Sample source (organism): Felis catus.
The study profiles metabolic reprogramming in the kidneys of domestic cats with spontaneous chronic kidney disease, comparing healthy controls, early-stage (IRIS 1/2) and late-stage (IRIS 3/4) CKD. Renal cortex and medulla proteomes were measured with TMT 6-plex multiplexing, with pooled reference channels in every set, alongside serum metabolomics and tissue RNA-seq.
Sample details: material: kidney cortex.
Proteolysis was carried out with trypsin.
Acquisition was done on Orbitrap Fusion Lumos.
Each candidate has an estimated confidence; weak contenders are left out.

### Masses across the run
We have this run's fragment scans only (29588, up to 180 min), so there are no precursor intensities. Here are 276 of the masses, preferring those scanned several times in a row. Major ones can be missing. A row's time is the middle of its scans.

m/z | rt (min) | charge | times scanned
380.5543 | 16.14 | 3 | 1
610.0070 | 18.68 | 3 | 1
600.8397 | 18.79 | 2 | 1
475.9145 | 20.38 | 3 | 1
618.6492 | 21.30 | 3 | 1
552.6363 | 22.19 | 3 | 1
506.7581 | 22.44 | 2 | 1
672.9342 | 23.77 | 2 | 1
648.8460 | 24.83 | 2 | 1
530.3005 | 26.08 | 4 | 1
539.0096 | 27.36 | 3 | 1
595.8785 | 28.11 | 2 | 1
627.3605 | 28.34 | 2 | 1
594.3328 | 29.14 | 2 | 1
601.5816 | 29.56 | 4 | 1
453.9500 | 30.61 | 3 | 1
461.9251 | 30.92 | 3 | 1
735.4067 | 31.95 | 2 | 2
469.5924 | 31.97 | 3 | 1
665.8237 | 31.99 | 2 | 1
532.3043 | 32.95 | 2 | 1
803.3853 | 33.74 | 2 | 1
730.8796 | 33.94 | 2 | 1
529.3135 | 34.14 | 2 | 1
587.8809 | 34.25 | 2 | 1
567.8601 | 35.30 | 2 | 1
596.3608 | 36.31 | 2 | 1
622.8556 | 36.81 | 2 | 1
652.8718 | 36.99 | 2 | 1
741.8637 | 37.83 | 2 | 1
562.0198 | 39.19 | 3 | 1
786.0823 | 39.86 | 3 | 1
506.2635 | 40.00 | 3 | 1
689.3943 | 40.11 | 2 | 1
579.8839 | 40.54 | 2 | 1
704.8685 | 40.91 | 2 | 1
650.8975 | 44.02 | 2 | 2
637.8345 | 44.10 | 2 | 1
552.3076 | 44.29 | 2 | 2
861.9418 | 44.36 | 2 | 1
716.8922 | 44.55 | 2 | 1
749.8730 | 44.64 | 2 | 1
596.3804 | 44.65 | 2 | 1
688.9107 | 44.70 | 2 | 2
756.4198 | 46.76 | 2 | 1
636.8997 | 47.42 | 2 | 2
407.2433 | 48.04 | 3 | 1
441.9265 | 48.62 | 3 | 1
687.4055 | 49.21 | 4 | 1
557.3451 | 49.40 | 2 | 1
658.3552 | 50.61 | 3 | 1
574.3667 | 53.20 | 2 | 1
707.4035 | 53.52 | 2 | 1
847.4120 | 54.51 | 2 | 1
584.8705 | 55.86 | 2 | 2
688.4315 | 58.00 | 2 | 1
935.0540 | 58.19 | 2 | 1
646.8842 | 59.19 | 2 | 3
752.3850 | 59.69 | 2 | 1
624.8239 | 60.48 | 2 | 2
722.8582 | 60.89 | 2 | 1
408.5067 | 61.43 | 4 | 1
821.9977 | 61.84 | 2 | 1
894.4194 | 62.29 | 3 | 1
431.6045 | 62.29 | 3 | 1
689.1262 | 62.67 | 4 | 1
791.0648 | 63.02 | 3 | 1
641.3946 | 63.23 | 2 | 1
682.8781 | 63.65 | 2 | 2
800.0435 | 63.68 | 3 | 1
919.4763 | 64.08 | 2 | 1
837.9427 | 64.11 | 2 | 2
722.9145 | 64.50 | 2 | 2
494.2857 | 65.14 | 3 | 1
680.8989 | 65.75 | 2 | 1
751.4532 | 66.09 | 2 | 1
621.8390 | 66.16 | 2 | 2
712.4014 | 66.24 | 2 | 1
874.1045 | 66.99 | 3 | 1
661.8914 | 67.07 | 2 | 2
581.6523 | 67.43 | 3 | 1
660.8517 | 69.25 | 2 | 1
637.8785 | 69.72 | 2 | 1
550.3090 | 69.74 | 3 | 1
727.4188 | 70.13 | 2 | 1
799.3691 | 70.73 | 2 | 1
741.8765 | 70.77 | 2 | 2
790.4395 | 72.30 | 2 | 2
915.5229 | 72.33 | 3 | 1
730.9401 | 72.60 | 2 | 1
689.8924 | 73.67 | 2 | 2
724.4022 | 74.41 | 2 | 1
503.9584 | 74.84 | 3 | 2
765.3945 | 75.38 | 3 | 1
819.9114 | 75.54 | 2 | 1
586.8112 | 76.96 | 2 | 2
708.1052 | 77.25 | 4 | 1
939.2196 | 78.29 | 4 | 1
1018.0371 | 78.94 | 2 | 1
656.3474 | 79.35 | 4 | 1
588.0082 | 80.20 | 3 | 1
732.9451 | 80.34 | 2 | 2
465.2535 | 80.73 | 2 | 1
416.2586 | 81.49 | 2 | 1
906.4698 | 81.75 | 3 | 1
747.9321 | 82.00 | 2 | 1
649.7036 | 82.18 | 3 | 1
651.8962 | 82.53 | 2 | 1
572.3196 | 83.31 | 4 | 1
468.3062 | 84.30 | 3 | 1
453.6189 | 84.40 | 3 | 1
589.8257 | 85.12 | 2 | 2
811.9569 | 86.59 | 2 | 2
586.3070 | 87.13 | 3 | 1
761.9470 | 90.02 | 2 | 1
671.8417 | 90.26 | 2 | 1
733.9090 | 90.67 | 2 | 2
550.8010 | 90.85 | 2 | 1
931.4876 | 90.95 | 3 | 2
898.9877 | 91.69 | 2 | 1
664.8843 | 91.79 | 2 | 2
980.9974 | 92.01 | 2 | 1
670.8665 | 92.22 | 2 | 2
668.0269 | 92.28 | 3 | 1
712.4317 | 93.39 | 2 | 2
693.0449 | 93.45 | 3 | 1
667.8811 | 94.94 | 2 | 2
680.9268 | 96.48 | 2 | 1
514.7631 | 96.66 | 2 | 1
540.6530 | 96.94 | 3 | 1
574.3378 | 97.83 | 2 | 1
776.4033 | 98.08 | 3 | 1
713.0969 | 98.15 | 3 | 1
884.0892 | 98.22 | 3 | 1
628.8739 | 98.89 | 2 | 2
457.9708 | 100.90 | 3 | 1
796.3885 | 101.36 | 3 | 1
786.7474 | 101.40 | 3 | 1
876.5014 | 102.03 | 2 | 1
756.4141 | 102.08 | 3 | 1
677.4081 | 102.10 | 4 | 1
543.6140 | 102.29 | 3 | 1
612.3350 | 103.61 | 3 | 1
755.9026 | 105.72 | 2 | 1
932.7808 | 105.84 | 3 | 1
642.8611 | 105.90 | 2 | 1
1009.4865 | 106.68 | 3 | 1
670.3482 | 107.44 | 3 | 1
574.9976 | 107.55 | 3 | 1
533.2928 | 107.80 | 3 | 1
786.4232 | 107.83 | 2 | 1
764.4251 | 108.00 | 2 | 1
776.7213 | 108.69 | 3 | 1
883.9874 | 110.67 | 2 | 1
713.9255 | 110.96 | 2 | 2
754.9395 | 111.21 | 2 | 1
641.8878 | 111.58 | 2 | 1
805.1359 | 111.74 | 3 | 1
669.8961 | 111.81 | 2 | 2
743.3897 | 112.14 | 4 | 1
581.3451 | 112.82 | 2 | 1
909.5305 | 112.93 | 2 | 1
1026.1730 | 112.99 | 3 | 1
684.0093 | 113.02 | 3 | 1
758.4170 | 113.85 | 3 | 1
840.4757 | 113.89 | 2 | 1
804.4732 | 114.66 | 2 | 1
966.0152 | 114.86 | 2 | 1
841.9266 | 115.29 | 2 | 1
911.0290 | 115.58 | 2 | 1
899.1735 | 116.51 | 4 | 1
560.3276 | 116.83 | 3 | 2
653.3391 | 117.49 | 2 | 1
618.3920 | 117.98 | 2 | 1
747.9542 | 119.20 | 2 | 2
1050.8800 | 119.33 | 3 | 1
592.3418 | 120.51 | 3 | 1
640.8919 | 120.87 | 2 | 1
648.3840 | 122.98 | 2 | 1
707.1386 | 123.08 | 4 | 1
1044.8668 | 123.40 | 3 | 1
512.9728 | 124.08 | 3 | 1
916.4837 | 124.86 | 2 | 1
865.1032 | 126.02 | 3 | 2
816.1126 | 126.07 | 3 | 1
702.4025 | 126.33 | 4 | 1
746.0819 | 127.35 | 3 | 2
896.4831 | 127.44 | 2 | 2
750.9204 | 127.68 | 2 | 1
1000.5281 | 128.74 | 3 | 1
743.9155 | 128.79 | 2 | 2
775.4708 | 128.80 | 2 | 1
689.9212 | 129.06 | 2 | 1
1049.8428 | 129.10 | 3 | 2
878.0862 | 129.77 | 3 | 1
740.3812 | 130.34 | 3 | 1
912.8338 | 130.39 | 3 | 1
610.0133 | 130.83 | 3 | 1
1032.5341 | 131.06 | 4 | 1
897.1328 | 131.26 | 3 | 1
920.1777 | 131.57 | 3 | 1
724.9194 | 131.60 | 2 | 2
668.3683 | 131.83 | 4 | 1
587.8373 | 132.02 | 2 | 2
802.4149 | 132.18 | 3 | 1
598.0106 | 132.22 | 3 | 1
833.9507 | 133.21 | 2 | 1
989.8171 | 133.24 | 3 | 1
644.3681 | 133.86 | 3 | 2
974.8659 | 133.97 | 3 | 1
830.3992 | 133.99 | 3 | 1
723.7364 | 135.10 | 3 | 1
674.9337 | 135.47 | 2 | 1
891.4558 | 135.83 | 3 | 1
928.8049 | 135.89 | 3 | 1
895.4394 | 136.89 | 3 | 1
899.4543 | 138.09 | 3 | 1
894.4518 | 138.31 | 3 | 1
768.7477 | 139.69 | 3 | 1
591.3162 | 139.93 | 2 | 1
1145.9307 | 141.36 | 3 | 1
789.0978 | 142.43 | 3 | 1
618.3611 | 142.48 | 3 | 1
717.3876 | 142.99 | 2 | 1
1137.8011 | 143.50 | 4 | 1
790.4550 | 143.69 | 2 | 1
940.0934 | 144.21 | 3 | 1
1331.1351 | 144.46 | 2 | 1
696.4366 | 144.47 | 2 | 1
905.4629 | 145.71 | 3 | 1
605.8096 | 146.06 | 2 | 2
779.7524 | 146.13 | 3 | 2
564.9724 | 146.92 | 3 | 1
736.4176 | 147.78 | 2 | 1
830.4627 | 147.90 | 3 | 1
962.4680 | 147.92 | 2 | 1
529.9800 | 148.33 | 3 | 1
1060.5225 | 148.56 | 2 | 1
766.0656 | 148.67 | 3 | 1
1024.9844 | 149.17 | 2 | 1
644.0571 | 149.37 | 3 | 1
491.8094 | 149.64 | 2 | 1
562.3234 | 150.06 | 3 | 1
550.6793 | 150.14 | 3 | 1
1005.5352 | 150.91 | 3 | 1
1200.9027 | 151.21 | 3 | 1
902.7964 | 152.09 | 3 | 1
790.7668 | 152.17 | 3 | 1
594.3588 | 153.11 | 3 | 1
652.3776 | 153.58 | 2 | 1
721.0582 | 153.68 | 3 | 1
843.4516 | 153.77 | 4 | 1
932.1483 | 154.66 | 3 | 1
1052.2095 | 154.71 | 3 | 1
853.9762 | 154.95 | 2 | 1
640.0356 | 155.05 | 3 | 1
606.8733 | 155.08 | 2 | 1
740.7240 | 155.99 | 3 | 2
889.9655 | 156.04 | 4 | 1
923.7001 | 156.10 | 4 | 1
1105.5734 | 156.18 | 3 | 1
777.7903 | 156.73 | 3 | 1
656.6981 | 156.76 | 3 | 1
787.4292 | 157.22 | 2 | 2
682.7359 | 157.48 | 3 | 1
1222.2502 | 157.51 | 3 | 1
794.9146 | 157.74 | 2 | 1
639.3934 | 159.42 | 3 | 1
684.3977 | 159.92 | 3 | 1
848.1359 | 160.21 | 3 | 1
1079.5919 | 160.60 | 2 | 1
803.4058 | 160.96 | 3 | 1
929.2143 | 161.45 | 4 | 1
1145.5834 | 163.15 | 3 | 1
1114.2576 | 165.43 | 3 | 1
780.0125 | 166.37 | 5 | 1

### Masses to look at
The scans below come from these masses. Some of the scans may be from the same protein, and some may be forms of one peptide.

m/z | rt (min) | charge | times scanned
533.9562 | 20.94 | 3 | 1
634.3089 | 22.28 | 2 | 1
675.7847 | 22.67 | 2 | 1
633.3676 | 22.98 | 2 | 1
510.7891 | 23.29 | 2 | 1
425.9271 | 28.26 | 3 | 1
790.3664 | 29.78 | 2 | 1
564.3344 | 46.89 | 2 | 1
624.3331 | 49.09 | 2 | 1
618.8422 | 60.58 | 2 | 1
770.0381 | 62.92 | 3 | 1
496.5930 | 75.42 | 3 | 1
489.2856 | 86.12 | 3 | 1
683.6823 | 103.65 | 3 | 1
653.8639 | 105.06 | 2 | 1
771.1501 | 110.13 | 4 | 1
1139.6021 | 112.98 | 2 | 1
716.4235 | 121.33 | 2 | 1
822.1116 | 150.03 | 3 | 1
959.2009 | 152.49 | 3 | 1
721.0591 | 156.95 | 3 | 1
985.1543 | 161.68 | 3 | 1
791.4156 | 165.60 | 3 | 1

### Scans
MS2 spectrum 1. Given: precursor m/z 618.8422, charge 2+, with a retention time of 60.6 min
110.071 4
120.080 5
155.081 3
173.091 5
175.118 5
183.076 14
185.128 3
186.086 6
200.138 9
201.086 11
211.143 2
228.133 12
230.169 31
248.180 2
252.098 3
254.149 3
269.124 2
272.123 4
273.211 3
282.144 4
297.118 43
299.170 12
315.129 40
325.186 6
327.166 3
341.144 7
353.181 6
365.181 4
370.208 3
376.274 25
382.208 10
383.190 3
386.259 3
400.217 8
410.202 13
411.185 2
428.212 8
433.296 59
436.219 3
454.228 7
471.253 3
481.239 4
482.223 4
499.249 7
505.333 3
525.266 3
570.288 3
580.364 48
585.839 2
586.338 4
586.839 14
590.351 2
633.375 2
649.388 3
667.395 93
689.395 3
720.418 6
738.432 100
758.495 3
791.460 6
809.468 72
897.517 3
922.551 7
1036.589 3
Interpretation: EANLAASFGK[TMT6plex]
Posterior probability: 99%
Peaks accounted for: 120.080 immonium F; 173.091 a2; 183.076 b2-H2O; 185.128 int(LA); 186.086 int(AN); 200.138 int(NL-CO); 201.086 b2; 228.133 int(NL); 230.169 whole tag; 297.118 b3-H2O; 299.170 int(ANL); 315.129 b3; 370.208 int(ANLA); 376.274 y1; 400.217 a4; 410.202 b4-H2O; 411.185 b4-NH3; 428.212 b4; 433.296 y2; 471.253 a5; 481.239 b5-H2O; 482.223 b5-NH3; 499.249 b5; 570.288 b6; 580.364 y3; 649.388 y4-H2O; 667.395 y4; 720.418 y5-H2O; 738.432 y5; 791.460 y6-H2O; 809.468 y6; 922.551 y7; 1036.589 y8

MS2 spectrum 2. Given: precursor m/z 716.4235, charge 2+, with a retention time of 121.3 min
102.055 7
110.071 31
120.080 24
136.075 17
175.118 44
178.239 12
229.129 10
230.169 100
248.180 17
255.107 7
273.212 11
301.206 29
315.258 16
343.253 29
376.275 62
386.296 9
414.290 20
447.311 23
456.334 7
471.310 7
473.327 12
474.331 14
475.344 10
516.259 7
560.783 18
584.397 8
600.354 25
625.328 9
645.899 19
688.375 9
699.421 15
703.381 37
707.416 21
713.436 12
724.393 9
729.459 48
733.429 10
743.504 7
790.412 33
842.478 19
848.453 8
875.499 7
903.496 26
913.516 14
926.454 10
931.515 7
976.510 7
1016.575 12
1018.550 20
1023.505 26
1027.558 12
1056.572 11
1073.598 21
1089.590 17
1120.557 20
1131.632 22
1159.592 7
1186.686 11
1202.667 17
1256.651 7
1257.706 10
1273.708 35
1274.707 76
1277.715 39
Interpretation: [TMT6plex]-ALSSDSILGLAR
Posterior probability: 99%
Peaks accounted for: 175.118 y1; 229.129 y2-NH3; 230.169 whole tag; 273.212 a1; 301.206 b1; 386.296 a2; 414.290 b2; 473.327 a3; 703.381 b5; 707.416 prec-H2O++; 729.459 y7; 790.412 b6; 875.499 a7; 903.496 b7; 931.515 y9; 1016.575 b8; 1018.550 y10; 1073.598 b9; 1131.632 y11; 1186.686 b10

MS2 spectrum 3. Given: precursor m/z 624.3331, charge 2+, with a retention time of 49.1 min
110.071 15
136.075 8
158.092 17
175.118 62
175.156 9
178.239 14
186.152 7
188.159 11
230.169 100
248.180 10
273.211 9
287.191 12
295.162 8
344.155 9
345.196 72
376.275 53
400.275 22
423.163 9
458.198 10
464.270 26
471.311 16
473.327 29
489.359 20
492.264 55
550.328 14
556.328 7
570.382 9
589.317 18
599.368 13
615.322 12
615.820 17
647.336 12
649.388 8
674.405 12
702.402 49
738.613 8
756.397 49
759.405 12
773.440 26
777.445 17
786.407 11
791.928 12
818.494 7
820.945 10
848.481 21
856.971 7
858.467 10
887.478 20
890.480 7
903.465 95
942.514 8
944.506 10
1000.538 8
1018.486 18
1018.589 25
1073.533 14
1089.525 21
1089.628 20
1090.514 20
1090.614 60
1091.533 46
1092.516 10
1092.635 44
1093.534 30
Interpretation: [TMT6plex]-DFPIANGER
Posterior probability: 99%
Peaks accounted for: 158.092 y1-NH3; 175.118 y1; 230.169 whole tag; 344.155 y3-NH3; 345.196 b1; 458.198 y4-NH3; 464.270 a2; 492.264 b2; 589.317 b3; 615.322 prec-H2O++; 615.820 prec-NH3++; 674.405 a4; 702.402 b4; 756.397 y7; 773.440 b5; 887.478 b6; 903.465 y8; 944.506 b7; 1073.533 b8

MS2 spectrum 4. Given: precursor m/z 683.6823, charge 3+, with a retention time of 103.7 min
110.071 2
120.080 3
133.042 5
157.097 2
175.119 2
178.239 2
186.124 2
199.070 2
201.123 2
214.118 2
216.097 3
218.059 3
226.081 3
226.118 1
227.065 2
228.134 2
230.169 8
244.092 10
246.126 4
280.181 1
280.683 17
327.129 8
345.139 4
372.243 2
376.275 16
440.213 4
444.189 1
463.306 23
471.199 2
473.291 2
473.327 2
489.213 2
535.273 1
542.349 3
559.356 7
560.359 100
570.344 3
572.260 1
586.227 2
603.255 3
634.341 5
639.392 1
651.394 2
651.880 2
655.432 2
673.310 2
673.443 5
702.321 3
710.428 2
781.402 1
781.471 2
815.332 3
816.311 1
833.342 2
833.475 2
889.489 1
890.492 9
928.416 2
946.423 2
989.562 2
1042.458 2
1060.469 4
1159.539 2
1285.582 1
Interpretation: NETLGGTC[Carbamidomethyl]LNVGC[Carbamidomethyl]IPSK[TMT6plex]
Posterior probability: 99%
Peaks accounted for: 133.042 immonium C(cam); 157.097 int(VG); 186.124 int(NV-CO); 214.118 int(NV); 216.097 a2; 218.059 int(GC[Carbamidomethyl]); 226.081 b2-H2O; 227.065 b2-NH3; 228.134 int(LN); 230.169 whole tag; 244.092 b2; 280.683 y3++; 327.129 b3-H2O; 345.139 b3; 376.275 y1; 440.213 b4-H2O; 463.306 y2; 489.213 int(TC[Carbamidomethyl]LN); 542.349 y3-H2O; 560.359 y3; 572.260 b6; 655.432 y4-H2O; 673.310 b7; 673.443 y4; 815.332 b8-H2O; 816.311 b8-NH3; 833.342 b8; 833.475 y5; 890.492 y6; 928.416 b9-H2O; 946.423 b9; 989.562 y7; 1042.458 b10-H2O; 1060.469 b10; 1159.539 b11

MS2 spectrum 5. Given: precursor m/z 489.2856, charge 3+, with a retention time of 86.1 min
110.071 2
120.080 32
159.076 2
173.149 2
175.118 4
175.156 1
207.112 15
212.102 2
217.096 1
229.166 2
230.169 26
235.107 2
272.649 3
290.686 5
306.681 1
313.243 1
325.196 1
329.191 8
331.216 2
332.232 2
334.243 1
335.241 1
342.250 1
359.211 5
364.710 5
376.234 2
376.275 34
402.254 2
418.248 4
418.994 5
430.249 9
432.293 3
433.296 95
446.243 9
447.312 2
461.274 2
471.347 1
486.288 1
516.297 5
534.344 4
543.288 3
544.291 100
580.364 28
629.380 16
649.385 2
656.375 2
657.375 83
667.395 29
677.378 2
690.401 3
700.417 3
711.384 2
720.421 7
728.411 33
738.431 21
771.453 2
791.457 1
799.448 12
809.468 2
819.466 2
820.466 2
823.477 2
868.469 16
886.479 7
Relative to scan 1, the neutral mass is about 229.17 Da heavier. Shared peaks include scan 1's y1, y2, y3, y4, y5 and y6. Moved by the same mass: that scan's b2 to 430.249, b3 to 544.291, b4 to 657.375, b5 to 728.411, b6 to 799.448.
Interpretation: [TMT6plex]-EANLAASFGK[TMT6plex]
Posterior probability: 99%
Peaks accounted for: 120.080 immonium F; 159.076 int(AS); 207.112 int(SF-CO); 217.096 int(SF-H2O); 230.169 whole tag; 235.107 int(SF); 290.686 y3++; 325.196 y4-H2O++; 331.216 a1; 359.211 b1; 376.275 y1; 402.254 a2; 430.249 b2; 433.296 y2; 516.297 a3; 544.291 b3; 580.364 y3; 629.380 a4; 649.385 y4-H2O; 657.375 b4; 667.395 y4; 700.417 a5; 711.384 b5-NH3; 720.421 y5-H2O; 728.411 b5; 738.431 y5; 771.453 a6; 791.457 y6-H2O; 799.448 b6; 809.468 y6; 868.469 b7-H2O; 886.479 b7

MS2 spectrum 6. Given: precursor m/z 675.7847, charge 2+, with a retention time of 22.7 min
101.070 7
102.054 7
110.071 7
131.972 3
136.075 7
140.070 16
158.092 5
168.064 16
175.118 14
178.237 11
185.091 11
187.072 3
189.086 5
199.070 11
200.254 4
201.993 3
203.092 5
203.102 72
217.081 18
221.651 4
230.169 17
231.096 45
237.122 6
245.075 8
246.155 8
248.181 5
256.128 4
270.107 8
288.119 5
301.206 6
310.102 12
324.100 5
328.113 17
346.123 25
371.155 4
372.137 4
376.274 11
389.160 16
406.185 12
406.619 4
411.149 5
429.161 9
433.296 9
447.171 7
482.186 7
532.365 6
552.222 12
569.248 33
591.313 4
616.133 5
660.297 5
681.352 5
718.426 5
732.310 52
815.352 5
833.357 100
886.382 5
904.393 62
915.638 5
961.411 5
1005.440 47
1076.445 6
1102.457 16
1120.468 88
Interpretation: TEDTATYYC[Carbamidomethyl]AR
Posterior probability: 99%
Peaks accounted for: 102.054 immonium E; 136.075 immonium Y; 158.092 y1-NH3; 175.118 y1; 189.086 int(DT-CO); 199.070 int(DT-H2O); 203.102 a2; 217.081 int(DT); 231.096 b2; 245.075 int(ED); 246.155 y2; 270.107 int(DTA-H2O); 288.119 int(DTA); 324.100 int(YC[Carbamidomethyl]); 328.113 b3-H2O; 346.123 b3; 389.160 y3-NH3; 406.185 y3; 429.161 b4-H2O; 447.171 b4; 552.222 y4-NH3; 569.248 y4; 732.310 y5; 815.352 y6-H2O; 833.357 y6; 886.382 y7-H2O; 904.393 y7; 1005.440 y8; 1102.457 y9-H2O; 1120.468 y9

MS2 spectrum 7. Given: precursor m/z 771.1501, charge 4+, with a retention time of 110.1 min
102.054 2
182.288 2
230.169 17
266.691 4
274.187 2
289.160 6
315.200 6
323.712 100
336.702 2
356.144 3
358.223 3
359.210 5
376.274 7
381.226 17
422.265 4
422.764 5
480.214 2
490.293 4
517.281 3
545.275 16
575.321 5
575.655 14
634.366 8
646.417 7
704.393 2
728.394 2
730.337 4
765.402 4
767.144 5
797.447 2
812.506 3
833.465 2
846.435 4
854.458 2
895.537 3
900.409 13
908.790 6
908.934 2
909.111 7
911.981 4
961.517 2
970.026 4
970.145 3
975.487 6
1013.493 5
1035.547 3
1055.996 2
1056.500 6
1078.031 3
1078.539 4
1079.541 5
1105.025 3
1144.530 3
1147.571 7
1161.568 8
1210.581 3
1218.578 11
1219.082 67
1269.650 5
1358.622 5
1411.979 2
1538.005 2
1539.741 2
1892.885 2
Interpretation: [TMT6plex]-EGEPEELMVDNWRPAQPLN[Deamidated]NRK[TMT6plex]
Posterior probability: 99%
Peaks accounted for: 102.054 immonium E; 230.169 whole tag; 266.691 y2++; 315.200 y3-NH3++; 323.712 y3++; 356.144 int(EPE); 359.210 b1; 376.274 y1; 381.226 y4++; 517.281 a3; 545.275 b3; 575.321 y12+++; 634.366 y9++; 646.417 y3; 846.435 y19+++; 900.409 b6; 1013.493 b7; 1055.996 b16++; 1144.530 b8; 1218.578 b19++; 1358.622 b10

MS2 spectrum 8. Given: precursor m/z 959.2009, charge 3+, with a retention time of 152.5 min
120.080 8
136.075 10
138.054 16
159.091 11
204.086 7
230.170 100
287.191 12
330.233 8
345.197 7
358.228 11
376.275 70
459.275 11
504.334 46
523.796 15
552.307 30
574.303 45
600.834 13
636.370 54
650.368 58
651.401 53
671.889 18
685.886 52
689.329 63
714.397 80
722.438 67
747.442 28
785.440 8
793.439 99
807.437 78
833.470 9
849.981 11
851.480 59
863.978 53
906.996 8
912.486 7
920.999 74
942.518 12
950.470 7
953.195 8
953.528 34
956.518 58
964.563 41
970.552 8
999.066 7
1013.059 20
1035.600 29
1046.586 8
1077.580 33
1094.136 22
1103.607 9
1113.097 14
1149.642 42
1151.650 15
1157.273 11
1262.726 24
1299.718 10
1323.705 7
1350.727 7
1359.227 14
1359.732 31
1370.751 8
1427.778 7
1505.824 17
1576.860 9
Interpretation: [TMT6plex]-GATDDK[TMT6plex]GPVAGWLNALEAFQK[TMT6plex]
Posterior probability: 99%
Peaks accounted for: 120.080 immonium F; 159.091 immonium W; 230.170 whole tag; 287.191 b1; 330.233 a2; 358.228 b2; 376.275 y1; 459.275 b3; 504.334 y2; 523.796 b6++; 552.307 b7++; 574.303 b4; 600.834 b8++; 650.368 b9++; 651.401 y3; 685.886 b10++; 689.329 b5; 714.397 b11++; 722.438 y4; 807.437 b12++; 833.470 y5-H2O; 851.480 y5; 863.978 b13++; 906.996 y15-NH3++; 912.486 b14-NH3++; 920.999 b14++; 953.195 prec-H2O+++; 953.528 prec-NH3+++; 956.518 b15++; 964.563 y6; 1013.059 b16++; 1035.600 y7; 1046.586 b6; 1077.580 b17++; 1094.136 y16++; 1103.607 b7; 1113.097 b18++; 1149.642 y8; 1151.650 y17++; 1262.726 y9; 1299.718 b9; 1427.778 b11; 1505.824 y11; 1576.860 y12

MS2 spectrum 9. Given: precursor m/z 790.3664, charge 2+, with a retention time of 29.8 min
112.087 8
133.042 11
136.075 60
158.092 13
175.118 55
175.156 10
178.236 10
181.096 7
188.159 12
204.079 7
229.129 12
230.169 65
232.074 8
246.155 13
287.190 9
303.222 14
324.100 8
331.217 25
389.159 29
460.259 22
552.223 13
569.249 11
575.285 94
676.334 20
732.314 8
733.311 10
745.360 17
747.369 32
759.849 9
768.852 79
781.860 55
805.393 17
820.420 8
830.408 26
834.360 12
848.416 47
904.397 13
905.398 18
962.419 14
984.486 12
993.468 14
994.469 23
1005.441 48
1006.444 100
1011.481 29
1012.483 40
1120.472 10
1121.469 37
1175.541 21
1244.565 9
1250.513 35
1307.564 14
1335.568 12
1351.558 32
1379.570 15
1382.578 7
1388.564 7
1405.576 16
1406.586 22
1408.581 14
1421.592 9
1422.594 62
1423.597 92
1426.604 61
Against scan 6, the neutral mass is about 229.16 Da heavier. The peaks in common include that scan's y1, y2, y4, y5, y7, y8 and y9. Shifted by that mass: that scan's b2 to 460.259, b3 to 575.285, b4 to 676.334.
Interpretation: [TMT6plex]-TEDTATYYC[Carbamidomethyl]AR
Posterior probability: 99%
Peaks accounted for: 112.087 immonium R-NH3; 133.042 immonium C(cam); 136.075 immonium Y; 158.092 y1-NH3; 175.118 y1; 204.079 int(C[Carbamidomethyl]A-CO); 229.129 y2-NH3; 230.169 whole tag; 232.074 int(C[Carbamidomethyl]A); 246.155 y2; 303.222 a1; 324.100 int(YC[Carbamidomethyl]); 331.217 b1; 389.159 y3-NH3; 460.259 b2; 552.223 y4-NH3; 569.249 y4; 575.285 b3; 676.334 b4; 732.314 y5; 747.369 b5; 820.420 a6; 830.408 b6-H2O; 848.416 b6; 904.397 y7; 993.468 b7-H2O; 1005.441 y8; 1011.481 b7; 1120.472 y9

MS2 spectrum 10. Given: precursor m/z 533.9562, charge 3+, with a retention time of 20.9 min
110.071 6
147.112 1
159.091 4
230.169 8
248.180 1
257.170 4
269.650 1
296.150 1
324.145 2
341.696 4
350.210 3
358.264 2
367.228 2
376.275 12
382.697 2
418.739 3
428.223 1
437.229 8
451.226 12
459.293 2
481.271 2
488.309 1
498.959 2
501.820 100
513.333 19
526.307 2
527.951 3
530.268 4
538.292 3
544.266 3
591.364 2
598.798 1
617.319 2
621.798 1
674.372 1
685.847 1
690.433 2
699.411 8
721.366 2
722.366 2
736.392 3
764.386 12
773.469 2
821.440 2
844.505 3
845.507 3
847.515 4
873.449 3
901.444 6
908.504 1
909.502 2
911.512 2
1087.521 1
Interpretation: [TMT6plex]-HNGPEHWHK[TMT6plex]
Posterior probability: 99%
Peaks accounted for: 110.071 immonium H; 159.091 immonium W; 230.169 whole tag; 257.170 y2++; 269.650 b3++; 341.696 y3-NH3++; 350.210 y3++; 358.264 y1-H2O; 367.228 b1; 376.275 y1; 382.697 b5++; 418.739 y4++; 451.226 b6++; 481.271 b2; 513.333 y2; 527.951 prec-H2O+++; 538.292 b3; 544.266 b7++; 617.319 y8++; 699.411 y3; 736.392 a5; 764.386 b5; 873.449 a6; 901.444 b6; 1087.521 b7

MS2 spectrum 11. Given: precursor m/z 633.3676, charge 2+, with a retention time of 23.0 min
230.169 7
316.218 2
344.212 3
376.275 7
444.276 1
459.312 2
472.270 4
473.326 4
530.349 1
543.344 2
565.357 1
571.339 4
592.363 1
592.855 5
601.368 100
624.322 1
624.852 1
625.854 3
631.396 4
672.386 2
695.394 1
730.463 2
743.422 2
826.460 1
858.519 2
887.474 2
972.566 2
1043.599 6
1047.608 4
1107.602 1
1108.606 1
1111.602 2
Interpretation: [TMT6plex]-NQVTAM[Oxidation]K[TMT6plex]
Posterior probability: 99%
Peaks accounted for: 230.169 whole tag; 316.218 a1; 344.212 b1; 376.275 y1; 444.276 a2; 459.312 y2-CH4SO; 472.270 b2; 530.349 y3-CH4SO; 543.344 a3; 571.339 b3; 601.368 prec-CH4SO++; 624.852 prec-NH3++; 631.396 y4-CH4SO; 672.386 b4; 695.394 y4; 730.463 y5-CH4SO; 743.422 b5; 826.460 b6-CH4SO; 858.519 y6-CH4SO

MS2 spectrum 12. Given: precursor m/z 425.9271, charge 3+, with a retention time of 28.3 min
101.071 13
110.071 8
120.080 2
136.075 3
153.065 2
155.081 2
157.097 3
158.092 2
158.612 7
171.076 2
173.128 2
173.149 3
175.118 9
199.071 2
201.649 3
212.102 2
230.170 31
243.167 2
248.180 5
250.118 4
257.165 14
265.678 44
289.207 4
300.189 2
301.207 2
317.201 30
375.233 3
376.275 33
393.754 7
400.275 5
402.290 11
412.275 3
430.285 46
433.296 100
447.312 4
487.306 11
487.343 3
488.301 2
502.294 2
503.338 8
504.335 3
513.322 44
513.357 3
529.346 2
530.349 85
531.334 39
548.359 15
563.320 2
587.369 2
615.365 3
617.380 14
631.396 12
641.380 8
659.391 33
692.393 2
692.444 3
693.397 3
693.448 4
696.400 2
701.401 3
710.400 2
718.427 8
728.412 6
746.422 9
Interpretation: [TMT6plex]-SLTQSPGK[TMT6plex]
Posterior probability: 99%
Peaks accounted for: 101.071 immonium Q; 155.081 int(PG); 230.170 whole tag; 257.165 y3-NH3++; 265.678 y3++; 289.207 a1; 300.189 y4-H2O++; 317.201 b1; 376.275 y1; 402.290 a2; 412.275 b2-H2O; 430.285 b2; 433.296 y2; 503.338 a3; 513.322 b3-H2O; 530.349 y3; 531.334 b3; 617.380 y4; 631.396 a4; 641.380 b4-H2O; 659.391 b4; 718.427 a5; 728.412 b5-H2O; 746.422 b5

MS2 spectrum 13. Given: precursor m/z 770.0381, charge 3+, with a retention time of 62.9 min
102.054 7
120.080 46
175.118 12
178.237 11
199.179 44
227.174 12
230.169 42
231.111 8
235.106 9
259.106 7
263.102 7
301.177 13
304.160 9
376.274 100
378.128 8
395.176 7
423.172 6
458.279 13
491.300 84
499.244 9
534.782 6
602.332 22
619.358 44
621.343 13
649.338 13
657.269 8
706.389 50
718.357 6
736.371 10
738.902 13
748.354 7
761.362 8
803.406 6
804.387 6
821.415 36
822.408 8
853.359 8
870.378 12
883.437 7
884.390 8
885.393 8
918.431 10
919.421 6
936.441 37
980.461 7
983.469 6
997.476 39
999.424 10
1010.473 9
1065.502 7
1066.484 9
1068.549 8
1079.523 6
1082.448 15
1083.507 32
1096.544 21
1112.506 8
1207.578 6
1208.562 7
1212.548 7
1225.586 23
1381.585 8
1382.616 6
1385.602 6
Interpretation: IINNGHSFNVEFDDSQDK[TMT6plex]
Posterior probability: 99%
Peaks accounted for: 102.054 immonium E; 120.080 immonium F; 199.179 a2; 227.174 b2; 230.169 whole tag; 235.106 int(SF); 263.102 int(FD); 301.177 y3-H2O++; 376.274 y1; 378.128 int(FDD); 423.172 int(NNGH); 491.300 y2; 499.244 b9++; 602.332 y3-NH3; 619.358 y3; 621.343 a6; 649.338 b6; 706.389 y4; 718.357 b7-H2O; 736.371 b7; 803.406 y5-H2O; 804.387 y5-NH3; 821.415 y5; 883.437 b8; 918.431 y6-H2O; 919.421 y6-NH3; 936.441 y6; 980.461 b9-NH3; 997.476 b9; 1065.502 y7-H2O; 1066.484 y7-NH3; 1068.549 a10; 1079.523 b10-NH3; 1083.507 y7; 1096.544 b10; 1207.578 b11-H2O; 1208.562 b11-NH3; 1212.548 y8; 1225.586 b11

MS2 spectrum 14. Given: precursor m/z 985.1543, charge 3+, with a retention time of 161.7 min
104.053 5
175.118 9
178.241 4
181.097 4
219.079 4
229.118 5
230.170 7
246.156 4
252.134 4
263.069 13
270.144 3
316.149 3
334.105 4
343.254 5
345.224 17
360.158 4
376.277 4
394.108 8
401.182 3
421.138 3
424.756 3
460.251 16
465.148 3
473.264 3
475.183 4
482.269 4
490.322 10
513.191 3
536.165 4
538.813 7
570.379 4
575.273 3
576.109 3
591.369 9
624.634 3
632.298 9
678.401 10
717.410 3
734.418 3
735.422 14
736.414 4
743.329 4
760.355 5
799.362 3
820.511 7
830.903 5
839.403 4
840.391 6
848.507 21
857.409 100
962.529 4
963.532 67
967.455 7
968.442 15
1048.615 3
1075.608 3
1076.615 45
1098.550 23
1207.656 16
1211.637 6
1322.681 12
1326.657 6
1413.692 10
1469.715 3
Interpretation: [TMT6plex]-LFTSGIDLMDM[Oxidation]ASDILQPQGDDVAR
Posterior probability: 99%
Peaks accounted for: 104.053 immonium M; 175.118 y1; 219.079 int(M[Oxidation]A); 229.118 int(ID); 230.170 whole tag; 246.156 y2; 263.069 int(DM[Oxidation]); 316.149 int(SDI); 334.105 int(DM[Oxidation]A); 343.254 b1; 345.224 y3; 360.158 int(DLM); 394.108 int(MDM[Oxidation]); 421.138 int(DM[Oxidation]AS); 460.251 y4; 465.148 int(MDM[Oxidation]A); 475.183 int(DLMD); 490.322 b2; 513.191 int(PQGDD); 575.273 y5; 591.369 b3; 632.298 y6; 678.401 b4; 717.410 b5-H2O; 735.422 b5; 743.329 y7-NH3; 760.355 y7; 820.511 a6; 839.403 y8-H2O; 848.507 b6; 857.409 y8; 963.532 b7; 967.455 y9-H2O; 968.442 y9-NH3; 1048.615 a8; 1076.615 b8; 1098.550 y10; 1207.656 b9; 1211.637 y11; 1322.681 b10; 1326.657 y12; 1413.692 y13; 1469.715 b11

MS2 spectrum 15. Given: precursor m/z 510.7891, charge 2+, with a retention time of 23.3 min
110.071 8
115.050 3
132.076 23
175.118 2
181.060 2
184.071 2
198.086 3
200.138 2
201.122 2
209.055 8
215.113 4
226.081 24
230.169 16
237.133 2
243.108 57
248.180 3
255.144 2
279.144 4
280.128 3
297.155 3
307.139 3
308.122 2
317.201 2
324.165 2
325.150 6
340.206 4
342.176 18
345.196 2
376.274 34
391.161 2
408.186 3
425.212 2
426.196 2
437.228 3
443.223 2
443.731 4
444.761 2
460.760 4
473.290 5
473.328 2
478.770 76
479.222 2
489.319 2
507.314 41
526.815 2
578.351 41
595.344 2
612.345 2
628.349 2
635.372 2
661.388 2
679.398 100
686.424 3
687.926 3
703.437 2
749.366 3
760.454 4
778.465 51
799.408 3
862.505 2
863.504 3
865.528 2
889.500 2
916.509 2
Interpretation: NQVTAMK[TMT6plex]
Posterior probability: 99%
Peaks accounted for: 201.122 int(VT); 215.113 a2; 226.081 b2-NH3; 230.169 whole tag; 243.108 b2; 324.165 b3-H2O; 325.150 b3-NH3; 340.206 y4++; 342.176 b3; 376.274 y1; 425.212 b4-H2O; 426.196 b4-NH3; 443.223 b4; 444.761 y6-H2O++; 507.314 y2; 578.351 y3; 661.388 y4-H2O; 679.398 y4; 760.454 y5-H2O; 778.465 y5; 889.500 y6-NH3

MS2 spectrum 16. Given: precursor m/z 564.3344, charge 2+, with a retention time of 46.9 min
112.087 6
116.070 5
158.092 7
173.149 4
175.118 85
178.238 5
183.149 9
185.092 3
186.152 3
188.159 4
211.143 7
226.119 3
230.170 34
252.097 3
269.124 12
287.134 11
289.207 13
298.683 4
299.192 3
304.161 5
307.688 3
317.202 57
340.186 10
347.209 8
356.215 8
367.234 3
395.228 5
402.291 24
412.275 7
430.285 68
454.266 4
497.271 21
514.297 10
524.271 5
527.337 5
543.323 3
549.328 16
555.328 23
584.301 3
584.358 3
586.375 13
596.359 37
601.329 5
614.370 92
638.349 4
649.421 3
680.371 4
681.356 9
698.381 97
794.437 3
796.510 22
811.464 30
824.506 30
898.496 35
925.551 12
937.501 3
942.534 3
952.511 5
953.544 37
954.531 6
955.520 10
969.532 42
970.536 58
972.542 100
Interpretation: [TMT6plex]-SLPSPIER
Posterior probability: 99%
Peaks accounted for: 112.087 immonium R-NH3; 158.092 y1-NH3; 175.118 y1; 183.149 int(LP-CO); 185.092 int(PS); 211.143 int(LP); 230.170 whole tag; 287.134 y2-NH3; 289.207 a1; 304.161 y2; 317.202 b1; 340.186 int(PIE); 395.228 int(LPSP); 402.291 a2; 412.275 b2-H2O; 430.285 b2; 497.271 y4-NH3; 514.297 y4; 524.271 int(PSPIE); 527.337 b3; 555.328 prec-H2O++; 584.301 y5-NH3; 586.375 a4; 596.359 b4-H2O; 601.329 y5; 614.370 b4; 680.371 y6-H2O; 681.356 y6-NH3; 698.381 y6; 794.437 y7-NH3; 796.510 a6; 811.464 y7; 824.506 b6; 925.551 a7; 953.544 b7

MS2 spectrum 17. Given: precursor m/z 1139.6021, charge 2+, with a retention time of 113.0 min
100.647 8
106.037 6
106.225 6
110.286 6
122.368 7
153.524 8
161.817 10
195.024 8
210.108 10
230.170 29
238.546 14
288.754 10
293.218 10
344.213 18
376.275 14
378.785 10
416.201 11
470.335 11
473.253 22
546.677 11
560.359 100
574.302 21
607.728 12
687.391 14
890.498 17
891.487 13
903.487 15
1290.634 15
Against scan 4, the neutral mass is about 229.16 Da heavier. Recurring here: that scan's y1, y3 and y6. Moved by the same mass: that scan's b2 to 473.253, b3 to 574.302.
Interpretation: [TMT6plex]-NETLGGTC[Carbamidomethyl]LNVGC[Carbamidomethyl]IPSK[TMT6plex]
Posterior probability: 90%
Peaks accounted for: 230.170 whole tag; 344.213 b1; 376.275 y1; 473.253 b2; 560.359 y3; 574.302 b3; 687.391 b4; 890.498 y6; 903.487 y15++

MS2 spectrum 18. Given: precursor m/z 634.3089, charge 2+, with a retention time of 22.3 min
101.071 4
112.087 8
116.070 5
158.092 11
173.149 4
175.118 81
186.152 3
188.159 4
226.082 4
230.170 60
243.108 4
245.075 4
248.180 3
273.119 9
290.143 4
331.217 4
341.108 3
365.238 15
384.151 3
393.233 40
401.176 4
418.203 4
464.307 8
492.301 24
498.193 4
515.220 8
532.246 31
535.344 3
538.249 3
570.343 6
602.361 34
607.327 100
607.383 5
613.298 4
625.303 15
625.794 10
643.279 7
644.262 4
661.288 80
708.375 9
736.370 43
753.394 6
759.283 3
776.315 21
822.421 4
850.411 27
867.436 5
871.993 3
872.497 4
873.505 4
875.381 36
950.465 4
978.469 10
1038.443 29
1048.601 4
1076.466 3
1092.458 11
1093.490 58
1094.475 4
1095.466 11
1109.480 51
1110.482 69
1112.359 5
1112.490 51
Interpretation: [TMT6plex]-YVDENQDR
Posterior probability: 99%
Peaks accounted for: 101.071 immonium Q; 112.087 immonium R-NH3; 158.092 y1-NH3; 175.118 y1; 230.170 whole tag; 243.108 int(NQ); 245.075 int(DE); 273.119 y2-NH3; 290.143 y2; 365.238 a1; 393.233 b1; 401.176 y3-NH3; 418.203 y3; 464.307 a2; 492.301 b2; 515.220 y4-NH3; 532.246 y4; 607.327 b3; 625.303 prec-H2O++; 625.794 prec-NH3++; 643.279 y5-H2O; 644.262 y5-NH3; 661.288 y5; 708.375 a4; 736.370 b4; 759.283 y6-NH3; 776.315 y6; 822.421 a5; 850.411 b5; 875.381 y7; 978.469 b6; 1076.466 b7-NH3; 1093.490 b7

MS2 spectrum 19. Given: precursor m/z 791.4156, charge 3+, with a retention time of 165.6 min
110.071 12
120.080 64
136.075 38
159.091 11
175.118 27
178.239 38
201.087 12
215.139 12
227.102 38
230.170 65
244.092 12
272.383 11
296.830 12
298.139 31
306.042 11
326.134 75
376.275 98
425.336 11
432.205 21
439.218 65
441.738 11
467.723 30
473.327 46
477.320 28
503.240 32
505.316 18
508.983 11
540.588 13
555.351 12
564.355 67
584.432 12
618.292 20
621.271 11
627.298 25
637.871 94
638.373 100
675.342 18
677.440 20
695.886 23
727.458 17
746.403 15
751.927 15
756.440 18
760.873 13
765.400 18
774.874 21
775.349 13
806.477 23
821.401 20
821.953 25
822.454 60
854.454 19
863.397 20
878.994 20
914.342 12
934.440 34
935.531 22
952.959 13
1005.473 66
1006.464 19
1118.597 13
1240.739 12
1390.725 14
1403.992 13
Interpretation: [TMT6plex]-EDM[Oxidation]LEAAFTLAEEISTK[TMT6plex]
Posterior probability: 99%
Peaks accounted for: 120.080 immonium F; 230.170 whole tag; 376.275 y1; 477.320 y2; 564.355 y3; 621.271 b3; 677.440 y4; 746.403 y12-H2O++; 806.477 y5; 863.397 b5; 934.440 b6; 935.531 y6; 1005.473 b7

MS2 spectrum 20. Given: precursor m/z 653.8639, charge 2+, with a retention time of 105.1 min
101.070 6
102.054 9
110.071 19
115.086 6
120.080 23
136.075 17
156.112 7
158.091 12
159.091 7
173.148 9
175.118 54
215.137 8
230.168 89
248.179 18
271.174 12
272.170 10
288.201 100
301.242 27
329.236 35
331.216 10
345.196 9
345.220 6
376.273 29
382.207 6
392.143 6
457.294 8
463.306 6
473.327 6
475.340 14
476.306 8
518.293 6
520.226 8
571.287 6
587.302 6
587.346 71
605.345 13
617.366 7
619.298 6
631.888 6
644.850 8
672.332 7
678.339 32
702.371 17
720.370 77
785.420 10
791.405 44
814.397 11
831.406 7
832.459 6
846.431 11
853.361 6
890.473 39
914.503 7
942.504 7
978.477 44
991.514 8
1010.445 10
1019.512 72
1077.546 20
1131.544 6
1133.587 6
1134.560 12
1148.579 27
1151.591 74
Interpretation: [TMT6plex]-VFEDAVEIR
Posterior probability: 99%
Peaks accounted for: 102.054 immonium E; 120.080 immonium F; 158.091 y1-NH3; 175.118 y1; 230.168 whole tag; 271.174 y2-NH3; 288.201 y2; 301.242 a1; 329.236 b1; 392.143 int(FED); 476.306 b2; 587.346 y5; 605.345 b3; 644.850 prec-H2O++; 702.371 y6; 720.370 b4; 791.405 b5; 831.406 y7; 890.473 b6; 978.477 y8; 991.514 a7; 1019.512 b7

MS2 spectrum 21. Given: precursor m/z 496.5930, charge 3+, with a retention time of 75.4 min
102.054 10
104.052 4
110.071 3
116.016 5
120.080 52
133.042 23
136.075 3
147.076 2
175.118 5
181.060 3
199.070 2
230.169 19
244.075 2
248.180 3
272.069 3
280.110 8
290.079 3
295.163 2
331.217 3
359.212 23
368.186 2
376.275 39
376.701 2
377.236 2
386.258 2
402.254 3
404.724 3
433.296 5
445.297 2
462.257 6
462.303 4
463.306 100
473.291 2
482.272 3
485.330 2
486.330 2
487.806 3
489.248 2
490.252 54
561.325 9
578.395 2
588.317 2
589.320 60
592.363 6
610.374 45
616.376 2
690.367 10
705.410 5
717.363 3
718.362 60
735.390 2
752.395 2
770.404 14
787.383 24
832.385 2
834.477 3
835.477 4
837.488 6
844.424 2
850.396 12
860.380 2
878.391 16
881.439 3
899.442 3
Interpretation: [TMT6plex]-EMVEC[Carbamidomethyl]FSK[TMT6plex]
Posterior probability: 99%
Peaks accounted for: 102.054 immonium E; 104.052 immonium M; 120.080 immonium F; 133.042 immonium C(cam); 230.169 whole tag; 272.069 int(EC[Carbamidomethyl]-H2O); 290.079 int(EC[Carbamidomethyl]); 331.217 a1; 359.212 b1; 376.275 y1; 376.701 y4-H2O++; 445.297 y2-H2O; 462.257 a2; 463.306 y2; 490.252 b2; 561.325 a3; 589.320 b3; 592.363 y3-H2O; 610.374 y3; 690.367 a4; 718.362 b4; 752.395 y4-H2O; 770.404 y4; 850.396 a5; 860.380 b5-H2O; 878.391 b5; 881.439 y5-H2O; 899.442 y5

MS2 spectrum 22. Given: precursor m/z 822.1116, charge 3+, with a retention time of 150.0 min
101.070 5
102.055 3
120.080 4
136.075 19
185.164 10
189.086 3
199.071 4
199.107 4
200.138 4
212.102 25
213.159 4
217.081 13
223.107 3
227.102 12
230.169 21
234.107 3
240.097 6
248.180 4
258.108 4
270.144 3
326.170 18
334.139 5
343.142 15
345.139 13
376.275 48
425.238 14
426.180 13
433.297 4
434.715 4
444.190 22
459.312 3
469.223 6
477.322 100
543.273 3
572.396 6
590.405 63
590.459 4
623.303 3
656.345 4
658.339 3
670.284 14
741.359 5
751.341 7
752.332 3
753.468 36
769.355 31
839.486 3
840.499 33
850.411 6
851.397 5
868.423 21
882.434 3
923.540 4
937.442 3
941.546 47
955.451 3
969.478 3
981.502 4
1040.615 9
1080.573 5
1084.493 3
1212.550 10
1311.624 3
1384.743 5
Interpretation: LVPNMTPEVVSEQVTSYLTK[TMT6plex]
Posterior probability: 99%
Peaks accounted for: 101.070 immonium Q; 102.055 immonium E; 136.075 immonium Y; 185.164 a2; 189.086 int(TS); 199.071 int(SE-H2O); 199.107 int(TP); 212.102 int(PN); 213.159 b2; 217.081 int(SE); 227.102 int(PE); 230.169 whole tag; 240.097 int(EQ-H2O); 258.108 int(EQ); 326.170 int(PEV); 343.142 int(PNM); 345.139 int(SEQ); 376.275 y1; 425.238 int(PEVV); 444.190 int(PNMT); 459.312 y2-H2O; 477.322 y2; 572.396 y3-H2O; 590.405 y3; 656.345 b6; 670.284 int(PNMTPE); 753.468 y4; 840.499 y5; 882.434 b8; 923.540 y6-H2O; 941.546 y6; 981.502 b9; 1040.615 y7; 1080.573 b10; 1384.743 y10

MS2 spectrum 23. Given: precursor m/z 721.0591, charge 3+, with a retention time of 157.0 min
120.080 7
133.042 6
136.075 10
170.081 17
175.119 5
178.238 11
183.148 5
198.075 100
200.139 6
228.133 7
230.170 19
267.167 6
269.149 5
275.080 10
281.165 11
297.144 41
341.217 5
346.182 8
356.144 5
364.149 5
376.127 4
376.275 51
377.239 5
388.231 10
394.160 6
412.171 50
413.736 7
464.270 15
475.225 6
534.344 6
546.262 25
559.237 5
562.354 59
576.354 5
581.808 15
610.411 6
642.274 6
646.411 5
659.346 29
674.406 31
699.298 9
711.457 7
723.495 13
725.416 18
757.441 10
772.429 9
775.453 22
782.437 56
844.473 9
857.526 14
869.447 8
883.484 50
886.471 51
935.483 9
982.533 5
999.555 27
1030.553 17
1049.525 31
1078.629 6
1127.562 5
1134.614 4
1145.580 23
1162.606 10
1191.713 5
Interpretation: [TMT6plex]-FSPLTC[Carbamidomethyl]NLINLLAENGR
Posterior probability: 99%
Peaks accounted for: 120.080 immonium F; 133.042 immonium C(cam); 175.119 y1; 230.170 whole tag; 341.217 int(NLI); 346.182 y3; 376.127 int(TC[Carbamidomethyl]N); 377.239 b1; 464.270 b2; 475.225 y4; 546.262 y5; 646.411 a4; 659.346 y6; 674.406 b4; 757.441 b5-H2O; 772.429 y7; 775.453 b5; 869.447 y8-NH3; 886.471 y8; 935.483 b6; 982.533 y9-NH3; 999.555 y9; 1049.525 b7; 1134.614 a8; 1145.580 b8-NH3; 1162.606 b8

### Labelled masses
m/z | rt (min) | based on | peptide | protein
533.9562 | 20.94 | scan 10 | [TMT6plex]-HNGPEHWHK[TMT6plex] | CA2
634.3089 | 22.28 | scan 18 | [TMT6plex]-YVDENQDR | CNDP2
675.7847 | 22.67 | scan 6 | TEDTATYYC[Carbamidomethyl]AR | a variant or close relative of Ig-like domain-containing protein (A0ABI7Y1J8)
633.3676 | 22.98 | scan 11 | [TMT6plex]-NQVTAM[Oxidation]K[TMT6plex] | DLD
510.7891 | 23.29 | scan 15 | NQVTAMK[TMT6plex] | DLD
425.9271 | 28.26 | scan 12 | [TMT6plex]-SLTQSPGK[TMT6plex] | Ig-like domain-containing protein (A0ABI7Y1J8)
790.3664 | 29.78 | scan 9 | [TMT6plex]-TEDTATYYC[Carbamidomethyl]AR | a variant or close relative of Ig-like domain-containing protein (A0ABI7Y1J8)
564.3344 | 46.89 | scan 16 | [TMT6plex]-SLPSPIER | Ig-like domain-containing protein (A0ABI7Y1J8)
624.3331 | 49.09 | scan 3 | [TMT6plex]-DFPIANGER | CA2
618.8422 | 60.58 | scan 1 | EANLAASFGK[TMT6plex] | DLD
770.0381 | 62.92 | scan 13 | IINNGHSFNVEFDDSQDK[TMT6plex] | CA2
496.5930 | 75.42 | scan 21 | [TMT6plex]-EMVEC[Carbamidomethyl]FSK[TMT6plex] | ECH1
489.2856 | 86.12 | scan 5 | [TMT6plex]-EANLAASFGK[TMT6plex] | DLD
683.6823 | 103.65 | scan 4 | NETLGGTC[Carbamidomethyl]LNVGC[Carbamidomethyl]IPSK[TMT6plex] | DLD
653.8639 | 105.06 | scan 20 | [TMT6plex]-VFEDAVEIR | NCL
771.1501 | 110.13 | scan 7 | [TMT6plex]-EGEPEELMVDNWRPAQPLN[Deamidated]NRK[TMT6plex] | CA2
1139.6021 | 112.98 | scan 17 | [TMT6plex]-NETLGGTC[Carbamidomethyl]LNVGC[Carbamidomethyl]IPSK[TMT6plex] | DLD
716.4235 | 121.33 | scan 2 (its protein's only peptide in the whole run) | [TMT6plex]-ALSSDSILGLAR | MISP (rests on one peptide)
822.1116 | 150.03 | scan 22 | LVPNMTPEVVSEQVTSYLTK[TMT6plex] | CNDP2
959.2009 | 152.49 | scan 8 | [TMT6plex]-GATDDK[TMT6plex]GPVAGWLNALEAFQK[TMT6plex] | CNDP2
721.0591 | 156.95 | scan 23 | [TMT6plex]-FSPLTC[Carbamidomethyl]NLINLLAENGR | ATP5PO
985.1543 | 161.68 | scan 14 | [TMT6plex]-LFTSGIDLMDM[Oxidation]ASDILQPQGDDVAR | ECH1
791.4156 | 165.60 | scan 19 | [TMT6plex]-EDM[Oxidation]LEAAFTLAEEISTK[TMT6plex] | ECH1

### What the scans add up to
- Scans 1, 4, 5, 11, 15 and 17: 3 peptides of Dihydrolipoyl dehydrogenase (DLD, A0ABI7X6D9). These scans cover residues 73-89, 160-166 and 496-505 of its 509 residues.
- Scans 3, 7, 10 and 13: 4 peptides of Carbonic anhydrase (CA2, A0ABI7XXV4). These scans cover residues 10-27, 59-76 and 233-254 of its 260 residues.
- Scans 6, 9, 12 and 16: 3 peptides of Ig-like domain-containing protein (A0ABI7Y1J8) or of its close relatives.
- Scans 8, 18 and 22: 3 peptides of Cytosolic non-specific dipeptidase (CNDP2, A0ABI7X4T6). These scans cover residues 10-17, 129-149 and 344-363 of its 475 residues.
- Scans 14, 19 and 21: 3 peptides of Enoyl-CoA hydratase 1 (ECH1, A0ABI8AAK7). These scans cover residues 80-87, 105-129 and 243-259 of its 320 residues.